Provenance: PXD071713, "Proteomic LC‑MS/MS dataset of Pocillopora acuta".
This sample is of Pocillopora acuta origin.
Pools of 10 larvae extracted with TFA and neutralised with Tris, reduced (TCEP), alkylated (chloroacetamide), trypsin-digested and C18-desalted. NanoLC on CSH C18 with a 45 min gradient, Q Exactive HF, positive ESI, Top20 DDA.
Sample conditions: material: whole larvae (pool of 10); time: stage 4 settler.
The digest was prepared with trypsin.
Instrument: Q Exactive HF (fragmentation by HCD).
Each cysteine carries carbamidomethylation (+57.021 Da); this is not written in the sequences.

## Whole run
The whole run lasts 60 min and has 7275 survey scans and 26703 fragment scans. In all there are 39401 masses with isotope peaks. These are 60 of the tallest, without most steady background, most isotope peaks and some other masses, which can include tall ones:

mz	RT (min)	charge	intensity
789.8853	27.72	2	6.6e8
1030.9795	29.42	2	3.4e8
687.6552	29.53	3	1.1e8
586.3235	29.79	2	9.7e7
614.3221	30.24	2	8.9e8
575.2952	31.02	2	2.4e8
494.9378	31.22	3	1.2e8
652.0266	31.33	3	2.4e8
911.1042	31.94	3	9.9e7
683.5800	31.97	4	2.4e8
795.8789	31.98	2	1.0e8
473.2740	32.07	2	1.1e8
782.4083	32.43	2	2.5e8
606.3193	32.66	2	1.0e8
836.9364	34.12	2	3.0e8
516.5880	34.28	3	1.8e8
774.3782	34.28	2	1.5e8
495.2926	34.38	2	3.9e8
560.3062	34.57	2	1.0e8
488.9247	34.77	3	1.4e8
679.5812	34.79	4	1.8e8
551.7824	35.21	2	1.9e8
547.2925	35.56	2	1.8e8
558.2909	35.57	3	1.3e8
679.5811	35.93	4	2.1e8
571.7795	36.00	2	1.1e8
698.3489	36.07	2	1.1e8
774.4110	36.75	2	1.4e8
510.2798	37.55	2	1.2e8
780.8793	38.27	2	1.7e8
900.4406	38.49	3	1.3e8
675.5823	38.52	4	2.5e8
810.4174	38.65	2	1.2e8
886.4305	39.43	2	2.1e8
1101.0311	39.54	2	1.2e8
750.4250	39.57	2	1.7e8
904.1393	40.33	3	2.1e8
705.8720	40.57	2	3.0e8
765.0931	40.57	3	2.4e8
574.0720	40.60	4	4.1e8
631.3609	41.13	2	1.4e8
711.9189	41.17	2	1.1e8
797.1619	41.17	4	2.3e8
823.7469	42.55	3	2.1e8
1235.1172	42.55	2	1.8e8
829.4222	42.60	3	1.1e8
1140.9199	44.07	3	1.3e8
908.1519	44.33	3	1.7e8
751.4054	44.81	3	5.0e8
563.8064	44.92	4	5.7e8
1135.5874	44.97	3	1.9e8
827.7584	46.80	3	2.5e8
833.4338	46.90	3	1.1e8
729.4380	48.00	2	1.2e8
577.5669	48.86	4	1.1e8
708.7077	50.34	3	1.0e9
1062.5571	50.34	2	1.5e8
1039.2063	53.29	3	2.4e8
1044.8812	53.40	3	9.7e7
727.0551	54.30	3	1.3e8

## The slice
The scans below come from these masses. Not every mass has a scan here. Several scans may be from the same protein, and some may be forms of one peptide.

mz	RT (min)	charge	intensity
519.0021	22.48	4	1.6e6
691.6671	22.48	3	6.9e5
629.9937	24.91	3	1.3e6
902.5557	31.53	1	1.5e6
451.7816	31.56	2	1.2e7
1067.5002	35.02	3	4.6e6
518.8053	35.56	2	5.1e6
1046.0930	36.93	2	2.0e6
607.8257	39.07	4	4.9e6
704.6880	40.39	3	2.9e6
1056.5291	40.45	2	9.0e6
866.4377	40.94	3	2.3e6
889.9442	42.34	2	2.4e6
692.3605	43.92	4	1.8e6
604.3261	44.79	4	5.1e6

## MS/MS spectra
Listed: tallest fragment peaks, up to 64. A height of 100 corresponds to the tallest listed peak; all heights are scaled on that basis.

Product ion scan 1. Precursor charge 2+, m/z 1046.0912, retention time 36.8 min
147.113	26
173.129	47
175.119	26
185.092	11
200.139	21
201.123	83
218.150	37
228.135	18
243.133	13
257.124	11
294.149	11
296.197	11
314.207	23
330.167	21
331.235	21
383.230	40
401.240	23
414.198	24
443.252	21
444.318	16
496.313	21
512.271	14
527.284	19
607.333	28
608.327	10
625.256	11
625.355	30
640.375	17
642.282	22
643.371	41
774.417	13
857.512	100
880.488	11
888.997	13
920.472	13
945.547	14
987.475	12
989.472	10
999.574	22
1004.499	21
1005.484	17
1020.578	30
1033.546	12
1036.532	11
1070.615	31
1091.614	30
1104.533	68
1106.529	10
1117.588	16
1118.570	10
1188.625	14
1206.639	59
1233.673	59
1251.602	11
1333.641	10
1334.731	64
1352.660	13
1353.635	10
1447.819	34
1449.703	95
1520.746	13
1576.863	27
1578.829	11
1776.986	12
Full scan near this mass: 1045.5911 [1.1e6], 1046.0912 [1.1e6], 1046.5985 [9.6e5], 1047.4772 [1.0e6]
Matches: {"TVISLEIKDAYPSTQLIAK selected as M+1": "99%"}
Source protein: MD-2-related lipid-recognition domain-containing protein (pdam_00014288, A0A3M6V4C5, Pocillopora damicornis)
Explained peaks: 857.51 [y8], 201.12 [b2], 1334.73 [y12], 1206.64 [y11], 1233.67 [b11], 173.13 [a2], 643.37 [b6], 383.23 [b4-18], 218.15 [y2], 1447.82 [y13], 1070.62 [b10], 1091.61 [y10], 625.36 [b6-18], 1020.58 [y9], 1576.86 [y14], 147.11 [y1], 414.20 [int PSTQ], 401.24 [b4], 314.21 [b3], 999.57 [b9], 443.25 [int ISLE], 331.24 [y3], 496.31 [b5-18], 200.14 [y2-18], 330.17 [int SLE], 527.28 [int PSTQL], 444.32 [y4], 1188.63 [y11-18], 945.55 [y17^2], 243.13 [int LE], 889.00 [y16^2], 1776.99 [y16], 880.49 [b16^2], 296.20 [b3-18], 185.09 [int PS], 608.33 [b11-18^2]

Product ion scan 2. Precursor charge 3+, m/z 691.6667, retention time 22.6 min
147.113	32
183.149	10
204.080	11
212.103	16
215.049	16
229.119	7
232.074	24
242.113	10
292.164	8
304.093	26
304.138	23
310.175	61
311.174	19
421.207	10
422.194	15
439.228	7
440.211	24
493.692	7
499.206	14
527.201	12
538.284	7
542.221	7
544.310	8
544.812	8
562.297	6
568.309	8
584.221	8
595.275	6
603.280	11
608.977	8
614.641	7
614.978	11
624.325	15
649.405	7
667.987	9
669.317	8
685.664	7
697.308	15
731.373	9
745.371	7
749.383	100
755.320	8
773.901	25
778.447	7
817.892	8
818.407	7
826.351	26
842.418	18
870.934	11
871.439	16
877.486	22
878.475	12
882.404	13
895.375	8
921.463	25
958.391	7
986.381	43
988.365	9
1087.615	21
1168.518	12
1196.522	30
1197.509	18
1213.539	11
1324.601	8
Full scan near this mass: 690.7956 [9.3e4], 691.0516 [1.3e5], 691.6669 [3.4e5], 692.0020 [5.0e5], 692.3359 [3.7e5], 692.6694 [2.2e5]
Matches: {"ACTGHGLECPLKPNVEYK": "99%"}
Source protein: MD-2-related lipid-recognition domain-containing protein (pdam_00014288, A0A3M6V4C5, Pocillopora damicornis)
Explained peaks: 749.38 [y6], 310.18 [y2], 986.38 [b9], 147.11 [y1], 1196.52 [b11], 826.35 [b8], 773.90 [y13^2], 921.46 [y16^2], 232.07 [b2], 440.21 [int PNVE], 877.49 [y7], 1087.62 [y9], 311.17 [int PNV], 842.42 [y14^2], 871.44 [y15^2 M+1], 212.10 [int PN], 624.33 [y10^2], 422.19 [y3-17], 697.31 [b7], 499.21 [a5], 882.40 [b16^2], 1168.52 [a11], 527.20 [b5], 204.08 [a2], 614.98 [y16^3 M+1], 603.28 [int PNVEY], 870.93 [y15^2], 421.21 [y3-18], 667.99 [y17^3], 731.37 [y6-18], 817.89 [b15^2], 1324.60 [b12], 669.32 [a7], 544.81 [y9^2 M+1], 544.31 [y9^2], 292.16 [y2-18], 584.22 [b6], 493.69 [b9^2], 649.41 [int PLKPNV], 958.39 [a9], 614.64 [y16^3], 538.28 [y4], 542.22 [b10^2], 685.66 [prec-18^3], 229.12 [int VE]

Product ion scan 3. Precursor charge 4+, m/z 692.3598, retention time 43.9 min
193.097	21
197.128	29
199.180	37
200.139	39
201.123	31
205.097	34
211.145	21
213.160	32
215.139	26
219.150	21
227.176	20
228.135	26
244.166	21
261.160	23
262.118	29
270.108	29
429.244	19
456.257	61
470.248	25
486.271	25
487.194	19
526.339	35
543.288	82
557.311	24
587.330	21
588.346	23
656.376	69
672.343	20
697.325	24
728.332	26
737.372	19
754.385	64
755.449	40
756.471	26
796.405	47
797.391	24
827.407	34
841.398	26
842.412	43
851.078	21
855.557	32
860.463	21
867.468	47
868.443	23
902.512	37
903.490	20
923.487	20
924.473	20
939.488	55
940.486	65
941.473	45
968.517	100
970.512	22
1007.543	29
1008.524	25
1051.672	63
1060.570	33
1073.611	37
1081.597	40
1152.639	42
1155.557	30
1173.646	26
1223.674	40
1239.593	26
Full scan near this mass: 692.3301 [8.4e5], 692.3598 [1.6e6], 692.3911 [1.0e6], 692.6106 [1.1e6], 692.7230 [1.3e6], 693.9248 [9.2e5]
Matches: {"GFGYAEFVDKESLVAALTLNNEHLK selected as M+1": "90%"}
Source protein: RRM domain-containing protein (pdam_00021476, A0A3M6TCV5, Pocillopora damicornis)
Explained peaks: 968.52 [y8], 754.39 [y6], 867.47 [y7], 941.47 [b18-17^2], 1152.64 [y10], 1081.60 [y9], 1223.67 [y11], 205.10 [b2], 262.12 [b3]

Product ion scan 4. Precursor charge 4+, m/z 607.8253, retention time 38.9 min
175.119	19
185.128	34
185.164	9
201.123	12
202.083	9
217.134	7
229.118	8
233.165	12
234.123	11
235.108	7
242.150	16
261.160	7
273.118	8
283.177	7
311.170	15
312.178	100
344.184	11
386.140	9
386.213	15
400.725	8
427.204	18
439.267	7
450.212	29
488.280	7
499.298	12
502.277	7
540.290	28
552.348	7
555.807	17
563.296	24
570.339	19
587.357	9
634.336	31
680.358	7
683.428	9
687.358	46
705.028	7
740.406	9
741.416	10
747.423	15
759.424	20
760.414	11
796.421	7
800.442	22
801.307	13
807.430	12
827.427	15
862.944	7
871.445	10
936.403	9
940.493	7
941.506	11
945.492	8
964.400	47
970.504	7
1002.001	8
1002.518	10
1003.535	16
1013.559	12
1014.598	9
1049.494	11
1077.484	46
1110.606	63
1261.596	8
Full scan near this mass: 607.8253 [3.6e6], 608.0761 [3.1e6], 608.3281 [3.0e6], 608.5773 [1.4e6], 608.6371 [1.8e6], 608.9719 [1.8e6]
Matches: {"LAIQNFQDM[Oxidation]LKPGGVLFIDHR": "99%"}
Source protein: Glycine N-methyltransferase (pdam_00022364, A0A3M6UJI5, Pocillopora damicornis)
Explained peaks: 312.18 [y2], 1110.61 [y10], 687.36 [y5], 185.13 [b2], 540.29 [y4], 800.44 [y6], 175.12 [y1], 427.20 [y3], 555.81 [y10^2], 242.15 [int IQ], 311.17 [int PGGV], 233.17 [int LF-28], 201.12 [int ID-28], 1013.56 [y9], 807.43 [y14^2], 344.18 [y5^2], 229.12 [int ID], 400.73 [y6^2], 283.18 [int KPG], 261.16 [int LF]

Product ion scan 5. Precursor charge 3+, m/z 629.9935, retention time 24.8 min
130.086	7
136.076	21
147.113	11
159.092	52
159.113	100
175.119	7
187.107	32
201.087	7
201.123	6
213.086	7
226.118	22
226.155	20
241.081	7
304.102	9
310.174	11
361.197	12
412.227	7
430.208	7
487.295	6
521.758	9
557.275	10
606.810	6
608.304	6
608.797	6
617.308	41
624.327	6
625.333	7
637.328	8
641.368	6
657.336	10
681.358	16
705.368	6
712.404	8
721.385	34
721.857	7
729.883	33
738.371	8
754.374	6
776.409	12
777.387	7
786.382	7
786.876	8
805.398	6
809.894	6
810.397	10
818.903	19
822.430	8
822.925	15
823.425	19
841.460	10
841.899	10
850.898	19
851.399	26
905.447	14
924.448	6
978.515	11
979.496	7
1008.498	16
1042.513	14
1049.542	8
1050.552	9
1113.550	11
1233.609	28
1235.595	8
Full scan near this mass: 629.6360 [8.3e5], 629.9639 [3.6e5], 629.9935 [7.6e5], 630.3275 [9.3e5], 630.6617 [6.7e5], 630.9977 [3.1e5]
Matches: {"GSVWPKPQGETPSGAVYK": "99%"}
Source protein: Beta-hexosaminidase (pdam_00003171, A0A3M6UAZ8, Pocillopora damicornis)
Explained peaks: 159.09 [W immonium], 617.31 [y12^2], 721.39 [y7], 729.88 [y14^2], 1233.61 [y12], 226.12 [b3-18], 136.08 [Y immonium], 823.43 [y15^2 M+1], 681.36 [y13^2], 1008.50 [y10], 822.93 [y15^2], 361.20 [y7^2], 310.17 [y2], 147.11 [y1], 822.43 [y8], 637.33 [int PKPQGE], 430.21 [b4], 130.09 [y1-17], 608.30 [y12-18^2], 608.80 [y12-17^2]

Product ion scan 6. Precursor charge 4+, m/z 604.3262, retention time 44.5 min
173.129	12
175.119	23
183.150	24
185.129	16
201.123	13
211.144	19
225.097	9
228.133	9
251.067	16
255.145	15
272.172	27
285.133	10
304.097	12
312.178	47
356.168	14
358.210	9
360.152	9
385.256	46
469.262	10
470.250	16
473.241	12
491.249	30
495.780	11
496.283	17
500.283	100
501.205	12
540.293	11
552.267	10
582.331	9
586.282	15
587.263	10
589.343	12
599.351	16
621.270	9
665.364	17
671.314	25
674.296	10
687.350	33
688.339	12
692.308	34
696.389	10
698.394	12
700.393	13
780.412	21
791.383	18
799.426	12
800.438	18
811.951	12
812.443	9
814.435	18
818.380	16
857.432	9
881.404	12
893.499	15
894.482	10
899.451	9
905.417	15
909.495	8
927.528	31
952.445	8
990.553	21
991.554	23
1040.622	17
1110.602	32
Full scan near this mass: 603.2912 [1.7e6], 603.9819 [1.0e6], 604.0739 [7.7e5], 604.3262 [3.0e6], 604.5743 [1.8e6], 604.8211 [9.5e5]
Matches: {"LAIQNFQDMLKPGGVLFIDHR selected as M+2": "60%", "LAIQN[Deamidated]FQDMLKPGGVLFIDHR selected as M+1": "20%"}
Source protein: Glycine N-methyltransferase (pdam_00022364, A0A3M6UJI5, Pocillopora damicornis), if the peptide is right
Explained peaks under the best match: 312.18 [y2], 687.35 [y5], 1110.60 [y10], 175.12 [y1], 800.44 [y6], 470.25 [y8-17^2], 185.13 [b2], 799.43 [y14^2], 540.29 [y4]

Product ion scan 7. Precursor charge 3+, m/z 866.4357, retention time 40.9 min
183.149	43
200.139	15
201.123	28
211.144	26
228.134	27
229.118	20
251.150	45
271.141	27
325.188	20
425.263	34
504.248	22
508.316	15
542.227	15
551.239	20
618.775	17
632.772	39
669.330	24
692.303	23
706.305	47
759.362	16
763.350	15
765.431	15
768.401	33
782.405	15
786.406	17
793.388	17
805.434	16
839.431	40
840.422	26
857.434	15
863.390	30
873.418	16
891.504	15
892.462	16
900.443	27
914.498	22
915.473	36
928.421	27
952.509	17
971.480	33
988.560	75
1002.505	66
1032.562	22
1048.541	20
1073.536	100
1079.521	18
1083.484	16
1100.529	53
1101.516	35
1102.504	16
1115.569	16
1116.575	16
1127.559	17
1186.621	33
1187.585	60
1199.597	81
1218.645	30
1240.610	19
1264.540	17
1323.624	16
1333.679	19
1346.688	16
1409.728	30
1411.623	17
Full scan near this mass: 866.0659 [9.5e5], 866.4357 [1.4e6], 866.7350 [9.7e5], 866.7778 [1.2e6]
Matches: {"GEKPSGSYGPINPIVEANYDFLTK selected as M+1": "90%"}
Source protein: Beta-hexosaminidase (pdam_00003171, A0A3M6UAZ8, Pocillopora damicornis)
Explained peaks: 1073.54 [b11], 1199.60 [y10], 1187.59 [b12], 1100.53 [y9], 971.48 [y8], 768.40 [y6-18], 1409.73 [y12], 863.39 [b9], 900.44 [y7], 840.42 [b17-17^2], 325.19 [int PIN], 786.41 [y6], 1083.48 [y9-17], 508.32 [y4]

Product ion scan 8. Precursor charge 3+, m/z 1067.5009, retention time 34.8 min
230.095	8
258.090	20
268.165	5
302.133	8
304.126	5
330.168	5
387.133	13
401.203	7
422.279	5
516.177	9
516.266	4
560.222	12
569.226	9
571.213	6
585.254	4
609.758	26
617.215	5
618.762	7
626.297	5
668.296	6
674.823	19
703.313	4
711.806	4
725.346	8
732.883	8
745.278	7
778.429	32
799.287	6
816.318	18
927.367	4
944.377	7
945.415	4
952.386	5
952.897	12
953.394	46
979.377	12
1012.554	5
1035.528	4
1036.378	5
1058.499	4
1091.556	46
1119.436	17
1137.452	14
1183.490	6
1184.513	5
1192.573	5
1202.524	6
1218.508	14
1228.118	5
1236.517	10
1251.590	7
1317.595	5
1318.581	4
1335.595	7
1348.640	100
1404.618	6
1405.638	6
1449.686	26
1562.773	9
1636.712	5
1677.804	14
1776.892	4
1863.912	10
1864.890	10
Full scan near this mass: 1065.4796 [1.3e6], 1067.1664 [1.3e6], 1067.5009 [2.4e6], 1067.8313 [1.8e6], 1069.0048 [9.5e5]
Matches: {"CPEETQAYGTVVSVDITPCPSEPCVFKK selected as M+2": "75%", "PCEETQAYGTVVSVDITPCPSEPCVFKK selected as M+2": "25%"}
Source protein: MD-2-related lipid-recognition domain-containing protein (pdam_00014288, A0A3M6V4C5, Pocillopora damicornis), if the peptide is right
Explained peaks under the best match: 1348.64 [y11], 1091.56 [y9], 778.43 [y6], 1449.69 [y12], 258.09 [b2], 674.82 [y11^2], 816.32 [b7], 1119.44 [b10-18], 1677.80 [y14], 1137.45 [b10], 1218.51 [b11-18], 387.13 [b3], 979.38 [b8], 1236.52 [b11], 1863.91 [y16], 516.18 [b4], 1562.77 [y13], 302.13 [int SVD], 230.10 [a2], 725.35 [y12^2], 745.28 [b6], 1335.60 [b12], 1251.59 [y10], 401.20 [int VSVD], 1404.62 [b13-18], 799.29 [b7-17], 617.22 [b5], 626.30 [y10^2], 1636.71 [b15], 422.28 [y3], 330.17 [int DIT], 1317.60 [b12-18], 1776.89 [y15], 585.25 [int PEETQ], 1318.58 [b12-17]

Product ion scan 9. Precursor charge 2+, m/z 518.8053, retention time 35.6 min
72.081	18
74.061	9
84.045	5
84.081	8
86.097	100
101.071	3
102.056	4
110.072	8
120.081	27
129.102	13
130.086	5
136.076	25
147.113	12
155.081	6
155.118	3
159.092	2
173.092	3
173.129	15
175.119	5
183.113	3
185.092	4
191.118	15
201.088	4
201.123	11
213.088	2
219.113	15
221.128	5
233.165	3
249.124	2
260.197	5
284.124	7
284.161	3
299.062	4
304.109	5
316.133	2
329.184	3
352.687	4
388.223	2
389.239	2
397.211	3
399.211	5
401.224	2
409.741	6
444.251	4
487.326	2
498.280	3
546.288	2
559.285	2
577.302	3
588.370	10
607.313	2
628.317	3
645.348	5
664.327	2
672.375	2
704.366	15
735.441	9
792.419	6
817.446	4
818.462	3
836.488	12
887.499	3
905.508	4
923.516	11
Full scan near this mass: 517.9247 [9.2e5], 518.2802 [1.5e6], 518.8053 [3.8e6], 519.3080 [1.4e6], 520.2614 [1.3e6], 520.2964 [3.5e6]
Matches: {"LSTFTNLLK": "99%"}
Source protein: Glycine N-methyltransferase (pdam_00022364, A0A3M6UJI5, Pocillopora damicornis)
Explained peaks: 86.10 [L/I immonium], 120.08 [F immonium], 173.13 [a2], 129.10 [y1-18], 147.11 [y1], 836.49 [y7], 201.12 [b2], 923.52 [y8], 588.37 [y5], 74.06 [T immonium], 735.44 [y6], 84.08 [K-17 immonium], 409.74 [y7-18^2], 221.13 [int TF-28], 260.20 [y2], 130.09 [y1-17], 905.51 [y8-18], 284.16 [b3-18], 329.18 [int TNL], 183.11 [b2-18], 487.33 [y4], 249.12 [int TF], 664.33 [b6]
Likely also present: AFLPSMLEK/2 at m/z 518.28, with 219.11 [b2], 389.24 [y3], 607.31 [y5], 704.37 [y6], 817.45 [y7]

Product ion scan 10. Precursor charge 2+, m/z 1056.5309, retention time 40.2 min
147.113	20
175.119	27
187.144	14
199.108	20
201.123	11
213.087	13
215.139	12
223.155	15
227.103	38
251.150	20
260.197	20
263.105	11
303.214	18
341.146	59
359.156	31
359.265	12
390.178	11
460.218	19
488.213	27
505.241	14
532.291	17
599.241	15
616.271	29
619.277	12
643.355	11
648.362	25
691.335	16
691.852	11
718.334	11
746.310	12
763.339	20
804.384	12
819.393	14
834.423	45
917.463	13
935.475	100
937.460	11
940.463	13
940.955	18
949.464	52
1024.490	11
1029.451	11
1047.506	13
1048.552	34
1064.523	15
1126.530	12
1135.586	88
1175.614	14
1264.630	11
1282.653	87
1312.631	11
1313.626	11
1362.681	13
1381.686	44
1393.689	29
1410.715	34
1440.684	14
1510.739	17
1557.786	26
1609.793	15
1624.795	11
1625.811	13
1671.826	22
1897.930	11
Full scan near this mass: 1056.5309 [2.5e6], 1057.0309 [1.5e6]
Matches: {"LTPENFQFSITGESSDVLK": "99%"}
Source protein: Beta-hexosaminidase (pdam_00003171, A0A3M6UAZ8, Pocillopora damicornis)
Explained peaks: 935.48 [y9], 1135.59 [y11], 1282.65 [y12], 341.15 [int PEN], 949.46 [y17^2], 834.42 [y8], 227.10 [int PE], 1048.55 [y10], 1410.72 [y13], 616.27 [int PENFQ], 1393.69 [y13-17], 488.21 [int PENF], 1557.79 [y14], 648.36 [y6], 1671.83 [y15], 199.11 [int TP], 260.20 [y2], 763.34 [int PENFQF], 147.11 [y1], 940.96 [y17-17^2], 187.14 [a2], 917.46 [y9-18], 940.46 [y17-18^2], 359.27 [y3], 215.14 [b2], 1264.63 [y12-18], 201.12 [int SI], 1897.93 [y17], 390.18 [int NFQ]

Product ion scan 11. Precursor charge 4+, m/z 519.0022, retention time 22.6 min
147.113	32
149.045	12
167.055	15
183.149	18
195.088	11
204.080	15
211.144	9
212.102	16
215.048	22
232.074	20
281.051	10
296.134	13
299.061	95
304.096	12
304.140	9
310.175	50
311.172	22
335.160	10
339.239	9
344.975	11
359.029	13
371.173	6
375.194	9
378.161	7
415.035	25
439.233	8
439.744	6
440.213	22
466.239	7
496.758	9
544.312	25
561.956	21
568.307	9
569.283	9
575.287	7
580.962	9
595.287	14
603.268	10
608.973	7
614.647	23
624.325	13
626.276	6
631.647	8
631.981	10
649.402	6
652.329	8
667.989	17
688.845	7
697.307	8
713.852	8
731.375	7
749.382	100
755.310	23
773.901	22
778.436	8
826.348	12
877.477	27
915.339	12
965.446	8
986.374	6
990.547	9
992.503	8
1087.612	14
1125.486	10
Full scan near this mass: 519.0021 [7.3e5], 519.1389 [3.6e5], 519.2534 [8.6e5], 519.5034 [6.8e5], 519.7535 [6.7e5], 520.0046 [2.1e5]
Same neutral mass as scan 2, in a different charge state and at about the same time. Shared peaks include scan 2's y6, y7, y9, y9^2, y10^2, y13^2, y16^3 and y17^3.
Matches: {"ACTGHGLECPLKPNVEYK": "99%"}
Source protein: MD-2-related lipid-recognition domain-containing protein (pdam_00014288, A0A3M6V4C5, Pocillopora damicornis)
Explained peaks: 749.38 [y6], 310.18 [y2], 147.11 [y1], 877.48 [y7], 544.31 [y9^2], 614.65 [y16^3], 311.17 [int PNV], 440.21 [int PNVE], 773.90 [y13^2], 561.96 [y14^3], 232.07 [b2], 183.15 [int PL-28], 667.99 [y17^3], 212.10 [int PN], 204.08 [a2], 1087.61 [y9], 624.33 [y10^2], 296.13 [int TGH], 826.35 [b8], 195.09 [int GH], 375.19 [y6^2], 580.96 [y15^3], 211.14 [int PL], 339.24 [int PLK], 652.33 [y5], 697.31 [b7], 688.85 [y11^2], 731.38 [y6-18], 371.17 [int CPL], 986.37 [b9], 649.40 [int PLKPNV]

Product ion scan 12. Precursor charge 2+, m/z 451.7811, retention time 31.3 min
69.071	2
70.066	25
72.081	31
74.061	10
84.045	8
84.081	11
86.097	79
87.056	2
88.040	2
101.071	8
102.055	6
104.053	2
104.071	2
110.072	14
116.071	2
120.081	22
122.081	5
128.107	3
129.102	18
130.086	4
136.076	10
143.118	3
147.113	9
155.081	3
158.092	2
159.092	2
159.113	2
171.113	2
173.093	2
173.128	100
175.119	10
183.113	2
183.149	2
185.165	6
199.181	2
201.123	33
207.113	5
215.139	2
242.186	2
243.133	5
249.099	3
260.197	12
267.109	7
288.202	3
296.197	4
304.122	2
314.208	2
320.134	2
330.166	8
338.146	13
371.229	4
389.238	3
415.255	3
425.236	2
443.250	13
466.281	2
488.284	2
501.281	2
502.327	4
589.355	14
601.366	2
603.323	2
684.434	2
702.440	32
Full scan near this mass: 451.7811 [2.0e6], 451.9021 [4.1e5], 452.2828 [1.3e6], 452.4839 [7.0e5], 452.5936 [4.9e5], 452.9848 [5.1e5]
Matches: {"TVISLEIK": "99%"}
Source protein: MD-2-related lipid-recognition domain-containing protein (pdam_00014288, A0A3M6V4C5, Pocillopora damicornis)
Explained peaks: 173.13 [a2], 86.10 [L/I immonium], 201.12 [b2], 702.44 [y6], 72.08 [V immonium], 129.10 [y1-18], 589.36 [y5], 443.25 [int ISLE], 260.20 [y2], 84.08 [K-17 immonium], 74.06 [a1], 147.11 [y1], 330.17 [int SLE], 84.05 [E-18 immonium], 102.06 [E immonium], 243.13 [int LE], 130.09 [y1-17], 502.33 [y4], 296.20 [b3-18], 371.23 [y3-18], 389.24 [y3], 183.11 [b2-18], 314.21 [b3], 215.14 [int LE-28], 242.19 [y2-18], 684.43 [y6-18]

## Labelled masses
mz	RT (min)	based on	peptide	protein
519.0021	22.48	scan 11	ACTGHGLECPLKPNVEYK	MD-2-related lipid-recognition domain-containing protein (A0A3M6V4C5)
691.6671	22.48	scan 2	ACTGHGLECPLKPNVEYK	MD-2-related lipid-recognition domain-containing protein (A0A3M6V4C5)
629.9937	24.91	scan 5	GSVWPKPQGETPSGAVYK	Beta-hexosaminidase (A0A3M6UAZ8)
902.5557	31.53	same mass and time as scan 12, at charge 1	TVISLEIK	MD-2-related lipid-recognition domain-containing protein (A0A3M6V4C5)
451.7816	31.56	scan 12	TVISLEIK	MD-2-related lipid-recognition domain-containing protein (A0A3M6V4C5)
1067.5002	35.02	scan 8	CPEETQAYGTVVSVDITPCPSEPCVFKK selected as M+2 (uncertain)	MD-2-related lipid-recognition domain-containing protein (A0A3M6V4C5), if the peptide is right
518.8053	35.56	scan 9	LSTFTNLLK	Glycine N-methyltransferase (A0A3M6UJI5)
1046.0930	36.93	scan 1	TVISLEIKDAYPSTQLIAK selected as M+1	MD-2-related lipid-recognition domain-containing protein (A0A3M6V4C5)
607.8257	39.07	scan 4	LAIQNFQDM[Oxidation]LKPGGVLFIDHR	Glycine N-methyltransferase (A0A3M6UJI5)
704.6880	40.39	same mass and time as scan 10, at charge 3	LTPENFQFSITGESSDVLK	Beta-hexosaminidase (A0A3M6UAZ8)
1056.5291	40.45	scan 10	LTPENFQFSITGESSDVLK	Beta-hexosaminidase (A0A3M6UAZ8)
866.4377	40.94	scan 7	GEKPSGSYGPINPIVEANYDFLTK selected as M+1	Beta-hexosaminidase (A0A3M6UAZ8)
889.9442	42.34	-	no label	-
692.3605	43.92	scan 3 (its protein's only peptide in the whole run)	GFGYAEFVDKESLVAALTLNNEHLK selected as M+1	RRM domain-containing protein (A0A3M6TCV5) (rests on one peptide)
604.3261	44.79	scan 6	LAIQNFQDMLKPGGVLFIDHR selected as M+2 (uncertain)	Glycine N-methyltransferase (A0A3M6UJI5), if the peptide is right

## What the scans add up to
- Scans 1, 2, 11 and 12: 3 peptides of MD-2-related lipid-recognition domain-containing protein (pdam_00014288, A0A3M6V4C5, Pocillopora damicornis). These scans cover residues 101-137 of its 167 residues. Scan 8 may belong here too.
- Scans 4 and 9: 2 peptides of Glycine N-methyltransferase (pdam_00022364, A0A3M6UJI5, Pocillopora damicornis). These scans cover residues 158-178 and 264-272 of its 317 residues. Scan 6 may belong here too.
- Scans 5, 7 and 10: 3 peptides of Beta-hexosaminidase (pdam_00003171, A0A3M6UAZ8, Pocillopora damicornis). These scans cover residues 64-100 and 310-333 of its 528 residues.